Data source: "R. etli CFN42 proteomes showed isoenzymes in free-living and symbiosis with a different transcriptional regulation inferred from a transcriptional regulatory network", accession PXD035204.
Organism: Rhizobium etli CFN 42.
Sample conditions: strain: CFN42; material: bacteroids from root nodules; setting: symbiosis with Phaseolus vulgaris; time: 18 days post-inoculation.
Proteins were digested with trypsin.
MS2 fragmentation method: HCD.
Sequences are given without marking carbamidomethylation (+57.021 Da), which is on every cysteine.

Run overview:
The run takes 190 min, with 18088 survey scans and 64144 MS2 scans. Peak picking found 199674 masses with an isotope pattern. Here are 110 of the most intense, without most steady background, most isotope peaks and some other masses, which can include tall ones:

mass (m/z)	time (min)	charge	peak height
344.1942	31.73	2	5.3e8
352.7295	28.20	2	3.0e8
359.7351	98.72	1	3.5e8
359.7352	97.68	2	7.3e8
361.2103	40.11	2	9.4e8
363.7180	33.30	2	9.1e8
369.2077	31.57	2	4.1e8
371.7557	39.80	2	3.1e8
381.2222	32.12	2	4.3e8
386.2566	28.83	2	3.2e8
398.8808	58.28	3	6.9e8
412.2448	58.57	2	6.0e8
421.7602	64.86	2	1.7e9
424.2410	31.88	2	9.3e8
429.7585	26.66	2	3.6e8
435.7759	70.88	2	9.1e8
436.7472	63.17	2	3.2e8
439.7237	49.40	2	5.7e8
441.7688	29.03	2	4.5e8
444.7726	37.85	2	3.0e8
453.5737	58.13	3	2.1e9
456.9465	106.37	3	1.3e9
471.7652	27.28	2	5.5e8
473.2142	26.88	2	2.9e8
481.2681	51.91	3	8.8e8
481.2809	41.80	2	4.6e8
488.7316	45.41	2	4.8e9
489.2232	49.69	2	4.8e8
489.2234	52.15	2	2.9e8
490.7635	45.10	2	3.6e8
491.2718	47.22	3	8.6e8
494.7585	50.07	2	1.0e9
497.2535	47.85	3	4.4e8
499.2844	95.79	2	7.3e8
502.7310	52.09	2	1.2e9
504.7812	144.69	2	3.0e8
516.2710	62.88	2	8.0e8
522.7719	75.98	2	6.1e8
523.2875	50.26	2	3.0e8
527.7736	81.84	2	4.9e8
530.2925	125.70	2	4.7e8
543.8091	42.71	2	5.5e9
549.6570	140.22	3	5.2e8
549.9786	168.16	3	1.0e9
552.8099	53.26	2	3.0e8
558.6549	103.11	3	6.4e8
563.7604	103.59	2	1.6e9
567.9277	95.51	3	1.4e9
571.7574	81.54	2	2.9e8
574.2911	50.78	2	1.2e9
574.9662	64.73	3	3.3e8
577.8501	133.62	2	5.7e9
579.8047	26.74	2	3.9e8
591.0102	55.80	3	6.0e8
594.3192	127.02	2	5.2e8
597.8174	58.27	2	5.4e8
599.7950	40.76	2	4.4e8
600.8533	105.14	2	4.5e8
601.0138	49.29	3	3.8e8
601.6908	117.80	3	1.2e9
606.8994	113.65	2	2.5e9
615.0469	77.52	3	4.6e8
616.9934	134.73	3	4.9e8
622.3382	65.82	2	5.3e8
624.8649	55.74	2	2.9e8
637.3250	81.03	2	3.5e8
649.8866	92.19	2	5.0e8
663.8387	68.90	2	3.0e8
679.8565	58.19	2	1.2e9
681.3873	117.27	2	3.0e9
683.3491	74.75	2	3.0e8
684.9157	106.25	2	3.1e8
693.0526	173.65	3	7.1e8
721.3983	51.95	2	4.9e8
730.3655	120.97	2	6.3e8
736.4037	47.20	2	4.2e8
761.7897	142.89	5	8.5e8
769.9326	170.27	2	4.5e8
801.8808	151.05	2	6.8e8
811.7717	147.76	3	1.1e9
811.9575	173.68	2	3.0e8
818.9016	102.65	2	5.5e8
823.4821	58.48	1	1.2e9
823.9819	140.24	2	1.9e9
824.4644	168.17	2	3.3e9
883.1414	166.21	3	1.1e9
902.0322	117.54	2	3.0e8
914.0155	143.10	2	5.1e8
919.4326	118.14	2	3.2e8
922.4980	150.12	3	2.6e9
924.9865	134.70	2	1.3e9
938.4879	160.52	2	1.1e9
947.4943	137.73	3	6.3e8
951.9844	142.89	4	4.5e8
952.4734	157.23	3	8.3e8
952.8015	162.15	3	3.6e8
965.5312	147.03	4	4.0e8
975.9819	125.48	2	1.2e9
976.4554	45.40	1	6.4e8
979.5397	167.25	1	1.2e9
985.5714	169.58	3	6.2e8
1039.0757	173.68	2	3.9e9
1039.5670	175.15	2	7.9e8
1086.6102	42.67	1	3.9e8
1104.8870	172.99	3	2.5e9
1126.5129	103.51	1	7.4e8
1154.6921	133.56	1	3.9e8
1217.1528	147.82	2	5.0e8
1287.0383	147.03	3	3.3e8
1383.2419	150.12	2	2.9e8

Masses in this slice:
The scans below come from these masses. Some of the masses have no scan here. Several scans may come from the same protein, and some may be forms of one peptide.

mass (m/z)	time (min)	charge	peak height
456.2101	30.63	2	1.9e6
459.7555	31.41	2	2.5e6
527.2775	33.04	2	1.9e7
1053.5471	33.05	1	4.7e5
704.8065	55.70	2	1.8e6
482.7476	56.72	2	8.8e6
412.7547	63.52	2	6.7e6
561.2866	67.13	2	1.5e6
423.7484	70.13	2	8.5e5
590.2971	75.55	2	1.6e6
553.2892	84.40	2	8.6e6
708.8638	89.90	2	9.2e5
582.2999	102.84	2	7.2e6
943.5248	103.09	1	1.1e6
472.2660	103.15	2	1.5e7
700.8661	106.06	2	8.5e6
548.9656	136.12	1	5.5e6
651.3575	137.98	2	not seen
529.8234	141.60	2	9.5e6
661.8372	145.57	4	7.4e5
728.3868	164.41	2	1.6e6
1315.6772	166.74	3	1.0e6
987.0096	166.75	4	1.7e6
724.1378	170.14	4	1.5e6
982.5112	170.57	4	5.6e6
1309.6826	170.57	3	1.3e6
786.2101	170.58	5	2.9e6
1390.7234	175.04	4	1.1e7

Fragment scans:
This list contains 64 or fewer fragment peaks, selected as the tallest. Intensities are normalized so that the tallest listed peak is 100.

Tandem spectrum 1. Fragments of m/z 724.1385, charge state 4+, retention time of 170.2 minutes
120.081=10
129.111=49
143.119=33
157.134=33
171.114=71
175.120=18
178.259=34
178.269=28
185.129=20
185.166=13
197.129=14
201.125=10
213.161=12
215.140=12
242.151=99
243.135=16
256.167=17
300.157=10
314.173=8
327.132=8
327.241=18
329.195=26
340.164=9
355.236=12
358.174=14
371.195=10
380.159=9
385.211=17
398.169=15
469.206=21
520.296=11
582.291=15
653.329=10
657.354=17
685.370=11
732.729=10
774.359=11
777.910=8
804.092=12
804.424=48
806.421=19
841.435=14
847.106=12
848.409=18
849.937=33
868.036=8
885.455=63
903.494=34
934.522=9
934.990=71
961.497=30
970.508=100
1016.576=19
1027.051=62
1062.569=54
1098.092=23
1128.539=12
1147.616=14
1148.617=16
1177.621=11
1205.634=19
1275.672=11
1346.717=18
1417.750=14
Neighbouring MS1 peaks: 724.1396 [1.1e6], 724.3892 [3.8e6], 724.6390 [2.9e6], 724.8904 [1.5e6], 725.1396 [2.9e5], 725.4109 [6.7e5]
Peptide matches:
1) VAALEGGTAALAVASGHAAQMIVFHTIMR, near certain
Source protein: Probable O-acetylhomoserine sulfhydrylase protein (RHE_CH01577, Q2K9V7)
Peak assignments:
y18^2+: 970.508
b3: 242.151
y17^2+: 934.990
b2: 171.114
y16^2+: 885.455
y19^2+: 1027.051
y20^2+: 1062.569
y6: 804.424
y7: 903.494
internal-AL-28: 157.134
a2: 143.119
y15^2+: 849.937
y18-18^2+: 961.497
y21^2+: 1098.092
internal-AL: 185.129
y14^2+: 806.421
y8: 1016.576
y24^2+: 1205.634
y1: 175.120
y11: 1346.717
a4: 327.241
y5: 657.354
internal-AALE: 385.211
internal-AAL: 256.167
internal-LE: 243.135
y22^2+: 1148.617
y9: 1147.616
internal-TI-18: 197.129
y12: 1417.750
internal-IV-28: 185.166
b4: 355.236
internal-TI: 215.140
internal-IV: 213.161
y24^3+: 804.092
y25^3+: 847.106
y10: 1275.672
y4: 520.296
immonium F: 120.081
internal-LEG: 300.157
internal-ALEG: 371.195
y13^2+: 777.910
internal-ALE: 314.173

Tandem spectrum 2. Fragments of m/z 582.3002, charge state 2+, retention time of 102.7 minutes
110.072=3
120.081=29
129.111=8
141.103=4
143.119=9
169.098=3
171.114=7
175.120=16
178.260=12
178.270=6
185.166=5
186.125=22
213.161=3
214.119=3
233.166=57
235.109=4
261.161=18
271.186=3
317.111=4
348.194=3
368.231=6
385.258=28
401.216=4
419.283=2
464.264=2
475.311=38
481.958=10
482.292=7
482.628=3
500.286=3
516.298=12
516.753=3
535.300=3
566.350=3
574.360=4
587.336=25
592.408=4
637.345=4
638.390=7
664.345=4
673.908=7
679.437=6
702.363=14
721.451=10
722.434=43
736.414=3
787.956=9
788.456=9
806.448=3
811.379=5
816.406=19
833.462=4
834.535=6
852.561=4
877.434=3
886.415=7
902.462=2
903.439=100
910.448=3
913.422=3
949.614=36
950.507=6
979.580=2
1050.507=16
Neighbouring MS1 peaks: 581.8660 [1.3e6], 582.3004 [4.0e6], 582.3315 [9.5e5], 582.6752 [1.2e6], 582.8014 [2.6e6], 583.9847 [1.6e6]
Peptide matches:
1) LFSNDAMPIR, near certain
Source protein: Probable FAD-dependent monooxygenase protein (RHE_CH03976, Q2K365)
Peak assignments:
y8: 903.439
a2: 233.166
immonium F: 120.081
y3: 385.258
y5: 587.336
y7: 816.406
b2: 261.161
y9: 1050.507
y1: 175.120
y6: 702.363
y4: 516.298
y8-17: 886.415
y3-17: 368.231
internal-SND: 317.111
internal-FS: 235.109
y9-18^2+: 516.753
b3: 348.194

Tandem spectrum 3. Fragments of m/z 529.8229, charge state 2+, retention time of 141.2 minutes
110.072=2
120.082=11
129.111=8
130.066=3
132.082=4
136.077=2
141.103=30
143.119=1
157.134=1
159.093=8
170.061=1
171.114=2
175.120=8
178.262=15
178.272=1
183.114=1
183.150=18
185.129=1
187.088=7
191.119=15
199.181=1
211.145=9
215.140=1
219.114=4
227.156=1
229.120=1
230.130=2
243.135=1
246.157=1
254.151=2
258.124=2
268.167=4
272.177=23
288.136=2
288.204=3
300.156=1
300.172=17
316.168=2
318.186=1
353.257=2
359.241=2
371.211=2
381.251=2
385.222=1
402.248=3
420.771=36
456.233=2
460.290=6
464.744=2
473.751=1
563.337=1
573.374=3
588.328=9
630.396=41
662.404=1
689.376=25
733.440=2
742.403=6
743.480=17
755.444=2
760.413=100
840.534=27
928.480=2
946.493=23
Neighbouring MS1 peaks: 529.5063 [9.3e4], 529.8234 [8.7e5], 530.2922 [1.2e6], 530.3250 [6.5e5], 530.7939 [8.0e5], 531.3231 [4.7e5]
Peptide matches:
1) AFPLGLTLAR, near certain
Source protein: Probable FAD-dependent monooxygenase protein (RHE_CH03976, Q2K365)
Peak assignments:
y6: 630.396
y8^2+: 420.771
y8: 840.534
y7: 743.480
a2: 191.119
immonium F: 120.082
y1: 175.120
y4: 460.290
b2: 219.114
internal-PLG: 268.167
y5: 573.374
b3: 316.168
internal-PLGL: 381.251
y3: 359.241
y2: 246.157
Looks chimeric with: IWATWNLR, 2+, precursor 530.29. Ions: y2 288.204, b2 300.172, b3 371.211, y3 402.248, y4 588.328, y5 689.376, y6 760.413, y7 946.493

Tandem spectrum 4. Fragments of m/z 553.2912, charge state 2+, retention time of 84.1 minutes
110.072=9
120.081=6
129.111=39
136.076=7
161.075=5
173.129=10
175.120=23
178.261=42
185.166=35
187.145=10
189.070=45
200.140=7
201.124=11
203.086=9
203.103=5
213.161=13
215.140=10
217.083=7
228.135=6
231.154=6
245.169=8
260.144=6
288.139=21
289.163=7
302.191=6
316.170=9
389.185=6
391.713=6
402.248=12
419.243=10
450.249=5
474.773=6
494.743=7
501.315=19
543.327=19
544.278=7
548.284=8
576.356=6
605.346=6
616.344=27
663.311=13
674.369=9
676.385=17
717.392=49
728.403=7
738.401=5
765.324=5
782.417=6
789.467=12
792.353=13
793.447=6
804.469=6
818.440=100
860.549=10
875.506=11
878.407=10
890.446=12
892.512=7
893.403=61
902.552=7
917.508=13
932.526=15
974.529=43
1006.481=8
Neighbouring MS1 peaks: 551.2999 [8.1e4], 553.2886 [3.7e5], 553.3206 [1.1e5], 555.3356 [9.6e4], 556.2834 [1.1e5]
Peptide matches:
1) MGVTTDVLNR, near certain
Source protein: Probable FAD-dependent monooxygenase protein (RHE_CH03976, Q2K365)
Peak assignments:
y7: 818.440
y6: 717.392
b2: 189.070
y9: 974.529
y5: 616.344
y1: 175.120
b3: 288.139
y4: 501.315
y8: 917.508
y3: 402.248
internal-VT: 201.124
internal-VT-28: 173.129
y2: 289.163
internal-LN-28: 200.140
parent-18^2+: 544.278
internal-TD: 217.083
b4: 389.185
a3: 260.144
internal-LN: 228.135
y8-18^2+: 450.249
internal-TT: 203.103
a2: 161.075
Looks chimeric with: VLTEDEPFR, 2+, precursor 553.28. Ions: b2 213.161, y3 419.243, y4 548.284, y5 663.311, y6 792.353, y7 893.403, y8 1006.481

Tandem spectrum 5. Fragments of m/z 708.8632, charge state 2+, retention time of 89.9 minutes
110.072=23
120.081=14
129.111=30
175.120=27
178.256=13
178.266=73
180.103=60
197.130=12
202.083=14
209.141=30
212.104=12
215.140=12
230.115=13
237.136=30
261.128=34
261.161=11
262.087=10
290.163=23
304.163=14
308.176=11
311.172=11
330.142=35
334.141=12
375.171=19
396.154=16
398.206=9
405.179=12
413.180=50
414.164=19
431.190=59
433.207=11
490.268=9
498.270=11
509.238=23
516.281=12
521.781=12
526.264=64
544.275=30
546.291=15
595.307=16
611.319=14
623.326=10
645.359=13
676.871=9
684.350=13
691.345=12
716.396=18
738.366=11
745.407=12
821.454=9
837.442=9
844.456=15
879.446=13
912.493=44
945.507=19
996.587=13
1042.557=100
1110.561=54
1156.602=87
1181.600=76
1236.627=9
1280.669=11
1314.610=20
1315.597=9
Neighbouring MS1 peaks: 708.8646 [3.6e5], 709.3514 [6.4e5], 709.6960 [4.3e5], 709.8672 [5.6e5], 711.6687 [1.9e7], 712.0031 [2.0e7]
Peptide matches:
1) IM(ox)NPTQAVLEER, near certain
Source protein: Probable O-acetylhomoserine sulfhydrylase protein (RHE_CH01577, Q2K9V7)
Peak assignments:
y9: 1042.557
y10: 1156.602
b2: 261.128
y1: 175.120
b3: 375.171
y8: 945.507
y6: 716.396
y4: 546.291
y7: 844.456
y2: 304.163
y5: 645.359
y9^2+: 521.781
b2-64: 197.130
y3: 433.207
b3-64: 311.172
internal-PTQA: 398.206

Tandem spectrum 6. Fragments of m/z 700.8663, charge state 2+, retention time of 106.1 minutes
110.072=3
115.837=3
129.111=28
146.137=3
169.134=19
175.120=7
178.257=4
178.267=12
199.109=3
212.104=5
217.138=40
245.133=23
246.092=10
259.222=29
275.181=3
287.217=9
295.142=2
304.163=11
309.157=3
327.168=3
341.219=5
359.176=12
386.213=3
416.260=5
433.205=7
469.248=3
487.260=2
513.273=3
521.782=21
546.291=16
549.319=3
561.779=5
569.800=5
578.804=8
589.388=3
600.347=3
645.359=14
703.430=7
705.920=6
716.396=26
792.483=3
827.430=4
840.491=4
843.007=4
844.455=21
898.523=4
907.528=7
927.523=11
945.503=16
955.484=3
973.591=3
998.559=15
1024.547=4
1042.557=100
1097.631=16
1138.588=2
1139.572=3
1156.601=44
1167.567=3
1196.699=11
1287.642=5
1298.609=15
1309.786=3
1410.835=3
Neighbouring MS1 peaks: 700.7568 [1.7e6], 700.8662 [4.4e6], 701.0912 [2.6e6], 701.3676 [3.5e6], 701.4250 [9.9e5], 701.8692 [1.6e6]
Compared with scan 5, the neutral mass is about 15.99 Da lighter. Shared peaks include scan 5's y4, y5, y6, y7, y8, y9, y9^2+ and y10. Moved by the same mass: scan 5's b2 to 245.133, b3 to 359.176.
Peptide matches:
1) IMNPTQAVLEER, near certain
Source protein: Probable O-acetylhomoserine sulfhydrylase protein (RHE_CH01577, Q2K9V7)
Peak assignments:
y9: 1042.557
y10: 1156.601
a2: 217.138
y6: 716.396
b2: 245.133
y7: 844.455
y9^2+: 521.782
y8: 945.503
y4: 546.291
y5: 645.359
b3: 359.176
y2: 304.163
internal-MN: 246.092
y10^2+: 578.804
y3: 433.205
y1: 175.120
y11: 1287.642
y10-18^2+: 569.800
internal-NP: 212.104
y7-17: 827.430
y9-18: 1024.547
y9-17^2+: 513.273
internal-PTQ: 327.168
y10-17: 1139.572
internal-PTQ-18: 309.157
internal-PT: 199.109
y10-18: 1138.588

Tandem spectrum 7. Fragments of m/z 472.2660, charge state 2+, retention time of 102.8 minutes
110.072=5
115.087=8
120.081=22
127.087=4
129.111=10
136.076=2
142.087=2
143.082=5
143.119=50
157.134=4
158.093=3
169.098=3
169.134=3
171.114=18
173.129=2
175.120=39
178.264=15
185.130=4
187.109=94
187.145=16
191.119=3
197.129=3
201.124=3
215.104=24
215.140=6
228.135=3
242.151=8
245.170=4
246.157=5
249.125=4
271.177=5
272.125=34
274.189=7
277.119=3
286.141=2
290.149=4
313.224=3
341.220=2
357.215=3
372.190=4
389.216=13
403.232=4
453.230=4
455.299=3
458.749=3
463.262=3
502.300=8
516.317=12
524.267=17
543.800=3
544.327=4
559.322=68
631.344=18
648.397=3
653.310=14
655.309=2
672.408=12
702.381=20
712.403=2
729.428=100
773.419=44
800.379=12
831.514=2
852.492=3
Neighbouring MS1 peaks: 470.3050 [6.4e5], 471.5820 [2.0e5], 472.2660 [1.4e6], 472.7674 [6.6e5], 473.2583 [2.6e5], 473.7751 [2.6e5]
Peptide matches:
1) DVGLGIVDR, near certain
Source protein: Probable FAD-dependent monooxygenase protein (RHE_CH03976, Q2K365)
Peak assignments:
y7: 729.428
a2: 187.109
y5: 559.322
internal-GL-28: 143.119
y1: 175.120
b3: 272.125
b2: 215.104
internal-GL: 171.114
y3: 389.216
y6: 672.408
y4: 502.300
y2: 290.149
y3-17: 372.190
internal-GLG: 228.135
y1-17: 158.093
parent-18^2+: 463.262
y7-17: 712.403
internal-GLGI: 341.220
Looks chimeric with: AAFEAFMR, 2+, precursor 471.73. Ions: b2 143.082, y3 453.230, y4 524.267, y5 653.310, y6 800.379

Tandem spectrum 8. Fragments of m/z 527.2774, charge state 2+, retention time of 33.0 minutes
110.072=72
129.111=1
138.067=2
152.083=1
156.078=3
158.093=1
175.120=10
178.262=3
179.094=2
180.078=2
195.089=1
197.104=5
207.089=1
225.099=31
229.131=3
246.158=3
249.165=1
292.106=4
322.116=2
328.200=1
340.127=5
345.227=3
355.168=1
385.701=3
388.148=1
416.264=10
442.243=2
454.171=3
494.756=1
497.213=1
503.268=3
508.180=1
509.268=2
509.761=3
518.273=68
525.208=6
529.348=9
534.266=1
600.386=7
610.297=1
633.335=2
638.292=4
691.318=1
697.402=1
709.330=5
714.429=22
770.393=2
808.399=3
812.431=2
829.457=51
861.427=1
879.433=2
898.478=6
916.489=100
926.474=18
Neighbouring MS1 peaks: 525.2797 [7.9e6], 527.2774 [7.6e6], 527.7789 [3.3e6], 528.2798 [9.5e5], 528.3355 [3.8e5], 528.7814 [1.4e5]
Peptide matches:
1) HSDNAIAVAR, near certain
Source protein: Probable O-acetylhomoserine sulfhydrylase protein (RHE_CH01577, Q2K9V7)
Peak assignments:
y9: 916.489
immonium H: 110.072
parent-18^2+: 518.273
y8: 829.457
b2: 225.099
y7: 714.429
y4: 416.264
y1: 175.120
y5: 529.348
y6: 600.386
b5: 525.208
y9-18: 898.478
b3: 340.127
a2: 197.104
b7: 709.330
b6: 638.292
y2-17: 229.131
y2: 246.158
b8: 808.399
b4: 454.171
y3: 345.227
b3-18: 322.116
y8-17: 812.431
b9: 879.433
internal-SDNA: 388.148
a5: 497.213
b2-18: 207.089
a6: 610.297
y1-17: 158.093
y3-17: 328.200
y7-17: 697.402
b7^2+: 355.168
b7-18: 691.318
b5-17: 508.180
b9-18: 861.427

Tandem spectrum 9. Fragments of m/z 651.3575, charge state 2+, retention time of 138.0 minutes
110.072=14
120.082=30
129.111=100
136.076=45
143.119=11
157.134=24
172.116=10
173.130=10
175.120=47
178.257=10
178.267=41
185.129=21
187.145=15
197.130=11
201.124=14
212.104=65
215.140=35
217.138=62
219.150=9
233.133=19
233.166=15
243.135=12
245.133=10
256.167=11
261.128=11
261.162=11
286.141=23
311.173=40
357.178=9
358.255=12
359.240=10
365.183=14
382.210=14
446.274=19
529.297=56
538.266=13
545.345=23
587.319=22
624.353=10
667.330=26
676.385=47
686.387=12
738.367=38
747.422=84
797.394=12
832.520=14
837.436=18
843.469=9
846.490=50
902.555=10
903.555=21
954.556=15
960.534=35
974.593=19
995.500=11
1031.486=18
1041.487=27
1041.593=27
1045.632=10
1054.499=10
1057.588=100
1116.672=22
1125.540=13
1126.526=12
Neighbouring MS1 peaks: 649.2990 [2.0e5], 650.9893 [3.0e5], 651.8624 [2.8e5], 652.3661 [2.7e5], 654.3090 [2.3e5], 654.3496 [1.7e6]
Peptide matches:
1) MIPNVAMVSALR, near certain
Source protein: Probable FAD-dependent monooxygenase protein (RHE_CH03976, Q2K365)
Peak assignments:
y10: 1057.588
y7: 747.422
a2: 217.138
y10^2+: 529.297
y8: 846.490
y1: 175.120
y6: 676.385
internal-PNV: 311.173
y9: 960.534
y5: 545.345
y4: 446.274
internal-PNVA: 382.210
b5-17: 538.266
b2: 245.133
y3: 359.240

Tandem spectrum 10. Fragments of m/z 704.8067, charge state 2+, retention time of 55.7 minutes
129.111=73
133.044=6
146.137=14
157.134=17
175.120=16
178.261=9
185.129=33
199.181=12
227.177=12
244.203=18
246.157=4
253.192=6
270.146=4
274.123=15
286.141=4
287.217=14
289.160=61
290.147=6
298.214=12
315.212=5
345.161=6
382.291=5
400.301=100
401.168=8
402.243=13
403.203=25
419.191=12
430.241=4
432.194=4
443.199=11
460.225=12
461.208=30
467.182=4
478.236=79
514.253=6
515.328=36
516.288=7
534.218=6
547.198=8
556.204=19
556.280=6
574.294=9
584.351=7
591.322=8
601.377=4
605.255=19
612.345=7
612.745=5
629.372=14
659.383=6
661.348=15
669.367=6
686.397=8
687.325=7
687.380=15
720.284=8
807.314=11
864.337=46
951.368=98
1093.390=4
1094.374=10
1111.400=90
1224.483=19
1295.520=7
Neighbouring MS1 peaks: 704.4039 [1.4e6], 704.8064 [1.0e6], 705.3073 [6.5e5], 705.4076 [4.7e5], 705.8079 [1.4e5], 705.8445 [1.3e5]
Peptide matches:
1) LAICSGSDADEDR, near certain
Source protein: Two-component response regulator protein (RHE_CH00627, Q2KCJ3)
Peak assignments:
y9: 951.368
y10: 1111.400
y8: 864.337
b2: 185.129
y5: 605.255
y11: 1224.483
y10^2+: 556.204
a2: 157.134
y1: 175.120
y3: 419.191
b3: 298.214
y7: 807.314
y10-17: 1094.374
y6: 720.284
y10-18^2+: 547.198
y12: 1295.520
y4: 534.218
immonium C(cam): 133.044
y2: 290.147
internal-AIC: 345.161
y11^2+: 612.745
y10-18: 1093.390
y9-18^2+: 467.182
internal-AICS: 432.194

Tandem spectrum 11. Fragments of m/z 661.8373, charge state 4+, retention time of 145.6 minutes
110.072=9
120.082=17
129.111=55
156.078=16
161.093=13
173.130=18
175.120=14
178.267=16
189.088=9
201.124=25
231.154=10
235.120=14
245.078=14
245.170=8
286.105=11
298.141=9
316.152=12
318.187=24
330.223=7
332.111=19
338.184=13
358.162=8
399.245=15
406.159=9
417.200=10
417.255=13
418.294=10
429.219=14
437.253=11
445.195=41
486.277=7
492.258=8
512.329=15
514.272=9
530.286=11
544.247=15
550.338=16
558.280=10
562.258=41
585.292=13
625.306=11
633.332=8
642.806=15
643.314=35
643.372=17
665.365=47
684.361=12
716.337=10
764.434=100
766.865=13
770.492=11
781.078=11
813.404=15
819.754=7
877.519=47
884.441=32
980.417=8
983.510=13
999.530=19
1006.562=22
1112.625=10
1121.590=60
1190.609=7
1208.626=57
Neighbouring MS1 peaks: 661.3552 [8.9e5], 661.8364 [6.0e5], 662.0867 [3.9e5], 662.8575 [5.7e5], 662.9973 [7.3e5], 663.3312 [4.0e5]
Peptide matches:
1) TSDPVRPVFLTFDGEVAEGRPFAH, near certain
Source protein: Probable FAD-dependent monooxygenase protein (RHE_CH03976, Q2K365)
Peak assignments:
y8: 884.441
b9: 999.530
immonium F: 120.082
y1: 156.078
y12^2+: 642.806
y7: 813.404
y11^2+: 585.292
y9: 983.510
y14^2+: 766.865
a2: 161.093
y6: 684.361
y21^3+: 781.078
b3-18: 286.105
y13^2+: 716.337
b10: 1112.625
b2: 189.088
immonium H: 110.072
y9^2+: 492.258

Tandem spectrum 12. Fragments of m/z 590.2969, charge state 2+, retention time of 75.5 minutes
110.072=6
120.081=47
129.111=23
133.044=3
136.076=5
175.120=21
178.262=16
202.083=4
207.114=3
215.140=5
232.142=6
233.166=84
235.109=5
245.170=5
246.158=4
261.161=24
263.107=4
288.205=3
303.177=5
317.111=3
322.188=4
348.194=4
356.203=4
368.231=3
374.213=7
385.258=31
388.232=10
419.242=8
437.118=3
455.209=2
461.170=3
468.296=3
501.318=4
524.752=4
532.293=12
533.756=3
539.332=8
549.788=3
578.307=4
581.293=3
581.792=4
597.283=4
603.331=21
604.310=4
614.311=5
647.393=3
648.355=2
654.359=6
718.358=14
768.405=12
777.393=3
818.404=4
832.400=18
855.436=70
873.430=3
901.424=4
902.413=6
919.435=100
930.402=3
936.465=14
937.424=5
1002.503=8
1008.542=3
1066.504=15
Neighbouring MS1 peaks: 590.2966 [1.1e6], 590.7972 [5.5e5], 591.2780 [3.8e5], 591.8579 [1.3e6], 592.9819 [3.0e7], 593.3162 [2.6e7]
Compared with scan 2, the neutral mass is about 15.99 Da heavier. Recurring here: scan 2's b2, b3, y1 and y3. Shifted by that mass: that scan's y4 to 532.293, y5 to 603.331, y6 to 718.358, y7 to 832.400, y8 to 919.435.
Peptide matches:
1) LFSNDAM(ox)PIR, near certain
Source protein: Probable FAD-dependent monooxygenase protein (RHE_CH03976, Q2K365)
Peak assignments:
y8: 919.435
a2: 233.166
y8-64: 855.436
immonium F: 120.081
y3: 385.258
b2: 261.161
y5: 603.331
y1: 175.120
y7: 832.400
y9: 1066.504
y6: 718.358
y4: 532.293
y7-64: 768.405
y5-64: 539.332
y9-64: 1002.503
y8-17: 902.413
y6-64: 654.359
internal-FS: 235.109
b3: 348.194
parent-18^2+ isotope: 581.792
y8-18: 901.424
y9-18^2+: 524.752
internal-SN: 202.083
y2: 288.205
internal-FS-28: 207.114
parent-18^2+: 581.293
y3-17: 368.231
y9^2+: 533.756
internal-SND: 317.111
y4-64: 468.296

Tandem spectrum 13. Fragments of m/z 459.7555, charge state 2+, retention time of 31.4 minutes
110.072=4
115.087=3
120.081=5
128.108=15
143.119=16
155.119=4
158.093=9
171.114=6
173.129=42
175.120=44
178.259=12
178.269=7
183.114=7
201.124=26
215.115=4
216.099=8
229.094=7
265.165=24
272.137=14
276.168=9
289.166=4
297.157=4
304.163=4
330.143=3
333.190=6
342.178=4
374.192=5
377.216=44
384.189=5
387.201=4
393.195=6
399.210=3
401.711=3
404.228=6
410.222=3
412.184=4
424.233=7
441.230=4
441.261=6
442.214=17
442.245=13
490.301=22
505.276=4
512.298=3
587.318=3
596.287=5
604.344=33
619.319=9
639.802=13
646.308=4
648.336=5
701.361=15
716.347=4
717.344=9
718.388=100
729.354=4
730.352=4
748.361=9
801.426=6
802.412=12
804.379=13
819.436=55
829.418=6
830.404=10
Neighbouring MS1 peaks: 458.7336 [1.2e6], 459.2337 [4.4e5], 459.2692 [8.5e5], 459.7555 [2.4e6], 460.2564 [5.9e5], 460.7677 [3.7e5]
Peptide matches:
1) VTNNITTR, near certain
Source protein: Outer membrane protein (ropB1, Q2KA52)
Peak assignments:
y6: 718.388
y7: 819.436
y3: 377.216
y1: 175.120
a2: 173.129
y5: 604.344
b2: 201.124
y4: 490.301
y6-17: 701.361
y7-17: 802.412
y1-17: 158.093
y2: 276.168
internal-TN: 216.099
internal-NN: 229.094
b2-18: 183.114
y7-18: 801.426
b4-17: 412.184
b3-18: 297.157
internal-NNI: 342.178
y7^2+: 410.222
internal-TNN: 330.143
y5-17: 587.318
y7-17^2+: 401.711

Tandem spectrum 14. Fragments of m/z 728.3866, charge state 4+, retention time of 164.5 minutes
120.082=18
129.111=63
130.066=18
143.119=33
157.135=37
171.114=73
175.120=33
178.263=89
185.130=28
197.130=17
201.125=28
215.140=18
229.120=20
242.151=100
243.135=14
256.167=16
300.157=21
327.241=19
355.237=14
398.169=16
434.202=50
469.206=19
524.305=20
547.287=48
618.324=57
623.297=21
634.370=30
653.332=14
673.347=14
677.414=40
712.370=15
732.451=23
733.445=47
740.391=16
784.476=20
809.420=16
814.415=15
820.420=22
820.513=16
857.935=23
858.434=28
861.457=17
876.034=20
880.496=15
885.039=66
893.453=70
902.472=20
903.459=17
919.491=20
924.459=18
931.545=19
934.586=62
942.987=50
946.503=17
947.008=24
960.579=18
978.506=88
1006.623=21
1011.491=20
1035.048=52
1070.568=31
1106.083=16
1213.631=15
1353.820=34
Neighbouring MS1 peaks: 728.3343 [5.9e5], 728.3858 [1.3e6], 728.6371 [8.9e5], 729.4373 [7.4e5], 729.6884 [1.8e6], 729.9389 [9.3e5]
Peptide matches:
1) VAALEGGTAALAVASGHAAQMIVFHTIM(ox)R isolated at M+1, near certain
Source protein: Probable O-acetylhomoserine sulfhydrylase protein (RHE_CH01577, Q2K9V7)
Peak assignments:
b3: 242.151
y18^2+: 978.506
b2: 171.114
y16^2+: 893.453
y19^2+: 1035.048
y17^2+: 942.987
a2: 143.119
y1: 175.120
y20^2+: 1070.568
y15^2+ isotope: 858.434
y18-64^2+ isotope: 947.008
y15^2+: 857.935
y6: 820.420
internal-LEG: 300.157
y7: 919.491
a4: 327.241
immonium F: 120.082
y18-64^2+: 946.503
y16-64^2+: 861.457
y24^3+: 809.420
y21^2+: 1106.083
internal-AAL: 256.167
y14^2+: 814.415
y24^2+: 1213.631
y5: 673.347
b4: 355.237

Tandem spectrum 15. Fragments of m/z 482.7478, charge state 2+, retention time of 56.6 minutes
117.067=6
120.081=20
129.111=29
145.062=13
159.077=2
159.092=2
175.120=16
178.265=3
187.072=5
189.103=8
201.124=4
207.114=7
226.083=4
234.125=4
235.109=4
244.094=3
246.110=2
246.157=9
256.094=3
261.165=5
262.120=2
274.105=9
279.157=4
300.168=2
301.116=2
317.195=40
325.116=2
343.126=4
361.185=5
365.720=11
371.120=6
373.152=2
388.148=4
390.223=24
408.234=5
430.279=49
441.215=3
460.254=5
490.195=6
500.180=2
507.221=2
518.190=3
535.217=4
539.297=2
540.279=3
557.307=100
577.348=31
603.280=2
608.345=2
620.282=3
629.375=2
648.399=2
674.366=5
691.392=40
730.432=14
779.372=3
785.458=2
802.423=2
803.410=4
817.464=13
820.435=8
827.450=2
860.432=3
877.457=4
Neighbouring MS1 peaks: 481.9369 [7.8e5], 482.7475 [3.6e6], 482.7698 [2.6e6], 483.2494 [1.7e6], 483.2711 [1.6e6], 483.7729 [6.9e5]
Peptide matches:
1) SGENFIAAR, near certain
Source protein: Probable O-acetylhomoserine sulfhydrylase protein (RHE_CH01577, Q2K9V7)
Peak assignments:
y4: 430.279
y6: 691.392
y3: 317.195
y5: 577.348
immonium F: 120.081
y1: 175.120
b2: 145.062
y2: 246.157
b3: 274.105
y7: 820.435
a2: 117.067
b4-17: 371.120
internal-GE: 187.072
y6-17: 674.366
y8: 877.457
b5: 535.217
y7-17: 803.410
internal-NF-28: 234.125
b4: 388.148
internal-EN-18: 226.083
b5-17: 518.190
internal-EN: 244.094
b3-18: 256.094
y8-17: 860.432
y3-17: 300.168
internal-NF: 262.120
internal-GE-28: 159.077
internal-GEN: 301.116
y7-18: 802.423
a3: 246.110
a5: 507.221

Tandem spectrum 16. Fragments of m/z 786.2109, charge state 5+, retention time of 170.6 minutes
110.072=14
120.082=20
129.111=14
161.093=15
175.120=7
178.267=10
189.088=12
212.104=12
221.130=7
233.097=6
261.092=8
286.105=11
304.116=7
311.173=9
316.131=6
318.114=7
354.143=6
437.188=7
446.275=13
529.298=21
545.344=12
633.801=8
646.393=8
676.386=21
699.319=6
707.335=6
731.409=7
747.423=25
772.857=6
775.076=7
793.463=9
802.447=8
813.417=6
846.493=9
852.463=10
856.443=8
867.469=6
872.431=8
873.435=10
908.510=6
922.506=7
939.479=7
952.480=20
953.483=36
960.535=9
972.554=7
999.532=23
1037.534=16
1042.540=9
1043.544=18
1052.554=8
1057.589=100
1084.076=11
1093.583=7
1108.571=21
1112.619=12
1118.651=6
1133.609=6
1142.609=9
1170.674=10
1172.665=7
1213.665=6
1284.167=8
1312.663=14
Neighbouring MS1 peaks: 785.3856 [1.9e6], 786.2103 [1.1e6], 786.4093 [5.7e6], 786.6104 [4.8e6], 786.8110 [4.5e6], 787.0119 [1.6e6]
Compared with scan 11, this peptide measures about 1282.70 Da heavier. Recurring here: scan 11's b2, b9 and b10. Moved by the same mass, divided by the ion's charge: that scan's y9^2+ to 1133.609 (y21^2+ here), y12^2+ to 1284.167 (y24^2+ here).
Peptide matches:
1) TSDPVRPVFLTFDGEVAEGRPFAHMIPNVAMVSALR, near certain
Source protein: Probable FAD-dependent monooxygenase protein (RHE_CH03976, Q2K365)
Peak assignments:
y10: 1057.589
y7: 747.423
b9: 999.532
y6: 676.386
y10^2+: 529.298
immonium F: 120.082
a2: 161.093
immonium H: 110.072
y4: 446.275
y5: 545.344
b2: 189.088
b10: 1112.619
internal-PN: 212.104
y20^2+: 1084.076
b3-18: 286.105
b8: 852.463
y11: 1170.674
y8: 846.493
y9: 960.535
internal-PNV: 311.173
y24^2+: 1284.167
y24^3+: 856.443
b16-17^2+: 872.431
y1: 175.120
b3: 304.116
y21^2+: 1133.609
b11: 1213.665
Looks chimeric with: MEGFADEFSAILSR, 2+, precursor 786.87. Ions: b2 261.092, b3 318.114, y6 646.393, y7 793.463, y8 922.506, y9 1037.534, y10 1108.571, y12 1312.663

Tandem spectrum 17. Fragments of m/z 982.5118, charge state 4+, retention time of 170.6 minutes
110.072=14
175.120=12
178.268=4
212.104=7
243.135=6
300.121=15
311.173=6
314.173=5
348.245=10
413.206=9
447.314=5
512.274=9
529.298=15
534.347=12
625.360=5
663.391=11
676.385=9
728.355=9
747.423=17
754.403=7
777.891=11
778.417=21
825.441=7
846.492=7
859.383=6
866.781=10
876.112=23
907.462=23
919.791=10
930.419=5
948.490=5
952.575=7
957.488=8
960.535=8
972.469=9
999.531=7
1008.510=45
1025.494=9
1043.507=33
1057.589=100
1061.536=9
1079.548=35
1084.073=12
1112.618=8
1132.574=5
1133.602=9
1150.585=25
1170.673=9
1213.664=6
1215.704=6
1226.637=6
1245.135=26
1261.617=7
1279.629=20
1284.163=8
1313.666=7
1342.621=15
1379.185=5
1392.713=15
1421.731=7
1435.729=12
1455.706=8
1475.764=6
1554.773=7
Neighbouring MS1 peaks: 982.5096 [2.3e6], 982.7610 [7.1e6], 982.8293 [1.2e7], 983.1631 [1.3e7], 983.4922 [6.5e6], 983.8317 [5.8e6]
The same neutral mass as scan 16, at another charge and at about the same time. The peaks in common include scan 16's y8, y9, y10, y10^2+, y11, y20^2+, y21^2+ and y24^2+.
Peptide matches:
1) TSDPVRPVFLTFDGEVAEGRPFAHMIPNVAMVSALR, very likely
Source protein: Probable FAD-dependent monooxygenase protein (RHE_CH03976, Q2K365)
Peak assignments:
y10: 1057.589
b23^2+: 1245.135
b17-18^2+: 907.462
b24^3+: 876.112
y7: 747.423
internal-SDP: 300.121
y10^2+: 529.298
immonium H: 110.072
b26^2+: 1435.729
y1: 175.120
y20^2+: 1084.073
b25^3+: 919.791
y11: 1170.673
y6: 676.385
y21^2+: 1133.602
y9: 960.535
b26^3+: 957.488
y24^2+: 1284.163
b10: 1112.618
y8: 846.492
internal-PN: 212.104
b24^2+: 1313.666
b9: 999.531
y23^2+: 1226.637
b11: 1213.664
internal-PNV: 311.173
b13: 1475.764
b25^2+: 1379.185

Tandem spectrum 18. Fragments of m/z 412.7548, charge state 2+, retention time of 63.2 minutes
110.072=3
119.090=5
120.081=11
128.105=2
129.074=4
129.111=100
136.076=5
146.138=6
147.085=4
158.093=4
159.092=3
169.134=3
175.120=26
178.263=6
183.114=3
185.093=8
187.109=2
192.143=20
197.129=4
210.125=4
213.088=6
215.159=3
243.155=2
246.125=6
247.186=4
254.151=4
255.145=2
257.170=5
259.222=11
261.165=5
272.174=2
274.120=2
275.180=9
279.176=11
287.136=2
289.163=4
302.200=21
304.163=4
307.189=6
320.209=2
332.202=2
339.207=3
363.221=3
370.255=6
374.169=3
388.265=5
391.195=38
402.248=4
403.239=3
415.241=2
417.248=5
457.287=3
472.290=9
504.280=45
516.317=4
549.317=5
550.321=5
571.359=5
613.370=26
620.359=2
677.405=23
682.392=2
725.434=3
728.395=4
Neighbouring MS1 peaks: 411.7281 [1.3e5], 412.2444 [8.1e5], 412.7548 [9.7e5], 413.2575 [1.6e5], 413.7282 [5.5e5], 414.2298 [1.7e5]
Peptide matches: unassigned

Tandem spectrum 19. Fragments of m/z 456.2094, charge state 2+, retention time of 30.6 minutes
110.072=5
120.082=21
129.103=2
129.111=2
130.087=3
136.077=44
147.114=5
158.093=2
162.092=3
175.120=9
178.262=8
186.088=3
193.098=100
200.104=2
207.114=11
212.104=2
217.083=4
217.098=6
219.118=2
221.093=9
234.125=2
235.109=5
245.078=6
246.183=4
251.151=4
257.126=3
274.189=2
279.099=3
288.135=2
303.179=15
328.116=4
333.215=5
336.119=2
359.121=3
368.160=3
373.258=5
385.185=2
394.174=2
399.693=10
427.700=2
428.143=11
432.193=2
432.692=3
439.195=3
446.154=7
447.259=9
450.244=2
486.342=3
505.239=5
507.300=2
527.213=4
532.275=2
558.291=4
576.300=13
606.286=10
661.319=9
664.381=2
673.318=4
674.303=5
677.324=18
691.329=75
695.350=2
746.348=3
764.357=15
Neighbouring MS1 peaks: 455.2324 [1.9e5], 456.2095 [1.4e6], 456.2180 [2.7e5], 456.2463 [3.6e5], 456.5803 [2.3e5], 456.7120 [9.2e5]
Peptide matches:
1) GYDENSVK, near certain
Source protein: Outer membrane protein (ropB1, Q2KA52)
Peak assignments:
a2: 193.098
y6: 691.329
immonium Y: 136.077
y5: 576.300
y4: 447.259
b2: 221.093
internal-DENS: 446.154
internal-DE: 245.078
y1: 147.114
y3: 333.215
y6-17: 674.303
y2: 246.183
y5-18: 558.291
y6-18: 673.318
internal-DE-28: 217.083
internal-DEN: 359.121
y1-17: 130.087
internal-YD: 279.099
b3: 336.119
y1-18: 129.103
y7^2+: 427.700

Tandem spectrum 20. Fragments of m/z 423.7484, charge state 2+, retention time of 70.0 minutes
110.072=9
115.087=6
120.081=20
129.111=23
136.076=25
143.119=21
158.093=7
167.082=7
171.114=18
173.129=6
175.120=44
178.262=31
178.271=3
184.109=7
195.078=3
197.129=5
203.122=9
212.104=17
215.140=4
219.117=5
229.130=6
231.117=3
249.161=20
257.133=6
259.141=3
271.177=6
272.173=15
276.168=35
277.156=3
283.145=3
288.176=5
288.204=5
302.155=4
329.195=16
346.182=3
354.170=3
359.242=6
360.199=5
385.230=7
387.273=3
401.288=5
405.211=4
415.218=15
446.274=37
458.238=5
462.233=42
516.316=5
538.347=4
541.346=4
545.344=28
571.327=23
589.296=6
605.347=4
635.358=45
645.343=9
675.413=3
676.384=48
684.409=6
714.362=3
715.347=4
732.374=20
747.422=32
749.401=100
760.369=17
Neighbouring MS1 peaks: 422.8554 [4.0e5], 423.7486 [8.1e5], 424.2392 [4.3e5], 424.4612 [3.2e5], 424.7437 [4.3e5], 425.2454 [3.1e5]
Against scan 9, this peptide measures about 455.22 Da lighter. Recurring here: scan 9's y1, y3, y4, y5, y6 and y7.
Peptide matches:
1) VAMVSALR, near certain
Source protein: Probable FAD-dependent monooxygenase protein (RHE_CH03976, Q2K365)
Peak assignments:
y6: 676.384
y1: 175.120
y4: 446.274
y7: 747.422
y5: 545.344
a2: 143.119
b2: 171.114
y1-17: 158.093
y2-17: 271.177
y3: 359.242
y2: 288.204
b3: 302.155

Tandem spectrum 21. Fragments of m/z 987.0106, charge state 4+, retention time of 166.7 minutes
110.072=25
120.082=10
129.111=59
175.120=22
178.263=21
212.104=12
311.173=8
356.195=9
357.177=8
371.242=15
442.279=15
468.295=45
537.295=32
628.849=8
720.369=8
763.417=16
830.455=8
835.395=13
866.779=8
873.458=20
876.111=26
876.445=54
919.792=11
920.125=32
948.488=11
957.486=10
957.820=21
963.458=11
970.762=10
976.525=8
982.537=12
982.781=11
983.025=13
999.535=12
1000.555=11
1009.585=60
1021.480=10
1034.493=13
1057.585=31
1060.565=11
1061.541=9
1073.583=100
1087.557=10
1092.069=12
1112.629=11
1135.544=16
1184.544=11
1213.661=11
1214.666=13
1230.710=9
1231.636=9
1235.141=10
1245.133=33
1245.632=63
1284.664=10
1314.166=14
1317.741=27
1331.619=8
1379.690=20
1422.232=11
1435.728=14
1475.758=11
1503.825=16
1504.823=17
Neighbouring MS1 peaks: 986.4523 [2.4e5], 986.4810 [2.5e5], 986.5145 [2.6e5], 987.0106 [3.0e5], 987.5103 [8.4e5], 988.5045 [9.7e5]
Peptide matches:
1) TSDPVRPVFLTFDGEVAEGRPFAHMIPNVAM(ox)VSALR isolated at M+2, very likely
Source protein: Probable FAD-dependent monooxygenase protein (RHE_CH03976, Q2K365)
Peak assignments:
y10: 1073.583
b23^2+ isotope: 1245.632
y10-64: 1009.585
b24^3+ isotope: 876.445
b23^2+: 1245.133
y10^2+: 537.295
b25^3+ isotope: 920.125
b24^3+: 876.111
immonium H: 110.072
y1: 175.120
b26^3+ isotope: 957.820
y7: 763.417
b26^2+: 1435.728
y18-18^2+: 983.025
b11 isotope: 1214.666
b9: 999.535
y20^2+: 1092.069
b25^3+: 919.792
b11: 1213.661
b13: 1475.758
immonium F: 120.082
b20^2+: 1087.557
b26^3+: 957.486
internal-GEVA: 357.177
y9: 976.525
internal-PNV: 311.173

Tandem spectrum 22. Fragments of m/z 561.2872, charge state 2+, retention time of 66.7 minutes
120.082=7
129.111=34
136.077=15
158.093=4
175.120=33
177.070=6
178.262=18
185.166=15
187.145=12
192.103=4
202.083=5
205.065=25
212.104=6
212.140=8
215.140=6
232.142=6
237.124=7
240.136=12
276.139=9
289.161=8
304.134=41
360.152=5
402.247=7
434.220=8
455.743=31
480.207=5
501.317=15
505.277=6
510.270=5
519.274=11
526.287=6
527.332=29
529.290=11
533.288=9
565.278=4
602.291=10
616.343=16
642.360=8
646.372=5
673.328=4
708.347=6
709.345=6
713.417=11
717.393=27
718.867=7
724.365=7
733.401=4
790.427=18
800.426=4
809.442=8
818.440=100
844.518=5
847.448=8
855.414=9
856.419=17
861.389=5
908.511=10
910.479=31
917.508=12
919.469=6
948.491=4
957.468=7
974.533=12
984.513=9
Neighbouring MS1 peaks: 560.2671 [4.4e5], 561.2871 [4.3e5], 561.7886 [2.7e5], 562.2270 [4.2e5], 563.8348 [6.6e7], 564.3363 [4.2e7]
Relative to scan 4, this peptide measures about 15.99 Da heavier. Shared peaks include that scan's y2, y3, y4, y5, y6, y7, y8 and y9. Shifted by that mass: that scan's b2 to 205.065, b3 to 304.134.
Peptide matches:
1) M(ox)GVTTDVLNR, near certain
Source protein: Probable FAD-dependent monooxygenase protein (RHE_CH03976, Q2K365)
Peak assignments:
y7: 818.440
b3: 304.134
y1: 175.120
y6: 717.393
b2: 205.065
y5: 616.343
y4: 501.317
b3-64: 240.136
y9: 974.533
y8: 917.508
parent-64^2+: 529.290
a3: 276.139
y2: 289.161
y3: 402.247
a2: 177.070
y7-18: 800.426
y1-17: 158.093

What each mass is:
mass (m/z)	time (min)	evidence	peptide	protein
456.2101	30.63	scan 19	GYDENSVK	ropB1
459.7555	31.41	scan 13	VTNNITTR	ropB1
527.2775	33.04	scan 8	HSDNAIAVAR	Probable O-acetylhomoserine sulfhydrylase protein (Q2K9V7)
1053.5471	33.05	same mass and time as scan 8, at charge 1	HSDNAIAVAR	Probable O-acetylhomoserine sulfhydrylase protein (Q2K9V7)
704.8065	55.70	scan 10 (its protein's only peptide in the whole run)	LAICSGSDADEDR	Two-component response regulator protein (Q2KCJ3) (rests on one peptide)
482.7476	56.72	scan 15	SGENFIAAR	Probable O-acetylhomoserine sulfhydrylase protein (Q2K9V7)
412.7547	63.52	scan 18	unknown	-
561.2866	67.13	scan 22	M(ox)GVTTDVLNR	Probable FAD-dependent monooxygenase protein (Q2K365)
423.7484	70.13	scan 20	VAMVSALR	Probable FAD-dependent monooxygenase protein (Q2K365)
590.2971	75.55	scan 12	LFSNDAM(ox)PIR	Probable FAD-dependent monooxygenase protein (Q2K365)
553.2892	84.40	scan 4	MGVTTDVLNR	Probable FAD-dependent monooxygenase protein (Q2K365)
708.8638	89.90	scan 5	IM(ox)NPTQAVLEER	Probable O-acetylhomoserine sulfhydrylase protein (Q2K9V7)
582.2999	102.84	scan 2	LFSNDAMPIR	Probable FAD-dependent monooxygenase protein (Q2K365)
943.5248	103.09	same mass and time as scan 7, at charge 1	DVGLGIVDR	Probable FAD-dependent monooxygenase protein (Q2K365)
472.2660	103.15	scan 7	DVGLGIVDR	Probable FAD-dependent monooxygenase protein (Q2K365)
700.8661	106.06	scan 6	IMNPTQAVLEER	Probable O-acetylhomoserine sulfhydrylase protein (Q2K9V7)
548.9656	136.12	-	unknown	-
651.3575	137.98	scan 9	MIPNVAMVSALR	Probable FAD-dependent monooxygenase protein (Q2K365)
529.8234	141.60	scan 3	AFPLGLTLAR	Probable FAD-dependent monooxygenase protein (Q2K365)
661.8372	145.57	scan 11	TSDPVRPVFLTFDGEVAEGRPFAH	Probable FAD-dependent monooxygenase protein (Q2K365)
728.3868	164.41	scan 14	VAALEGGTAALAVASGHAAQMIVFHTIM(ox)R isolated at M+1	Probable O-acetylhomoserine sulfhydrylase protein (Q2K9V7)
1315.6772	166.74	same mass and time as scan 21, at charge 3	TSDPVRPVFLTFDGEVAEGRPFAHMIPNVAM(ox)VSALR isolated at M+2	Probable FAD-dependent monooxygenase protein (Q2K365)
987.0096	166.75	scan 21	TSDPVRPVFLTFDGEVAEGRPFAHMIPNVAM(ox)VSALR isolated at M+2	Probable FAD-dependent monooxygenase protein (Q2K365)
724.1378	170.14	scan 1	VAALEGGTAALAVASGHAAQMIVFHTIMR	Probable O-acetylhomoserine sulfhydrylase protein (Q2K9V7)
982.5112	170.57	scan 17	TSDPVRPVFLTFDGEVAEGRPFAHMIPNVAMVSALR	Probable FAD-dependent monooxygenase protein (Q2K365)
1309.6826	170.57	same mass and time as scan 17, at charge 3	TSDPVRPVFLTFDGEVAEGRPFAHMIPNVAMVSALR	Probable FAD-dependent monooxygenase protein (Q2K365)
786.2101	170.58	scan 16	TSDPVRPVFLTFDGEVAEGRPFAHMIPNVAMVSALR	Probable FAD-dependent monooxygenase protein (Q2K365)
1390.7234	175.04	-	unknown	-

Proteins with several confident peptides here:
- Scans 1, 5, 6, 8, 14 and 15: 4 peptides of Probable O-acetylhomoserine sulfhydrylase protein (RHE_CH01577, Q2K9V7). These scans cover residues 60-109 and 298-307 of its 427 residues.
- Scans 2, 3, 4, 7, 9, 11, 12, 16, 17, 20, 21 and 22: 8 peptides of Probable FAD-dependent monooxygenase protein (RHE_CH03976, Q2K365). These scans cover residues 83-118, 266-275, 344-363 and 367-375 of its 404 residues.
- Scans 13 and 19: 2 peptides of Outer membrane protein (ropB1, Q2KA52). These scans cover residues 167-174 and 197-204 of its 211 residues.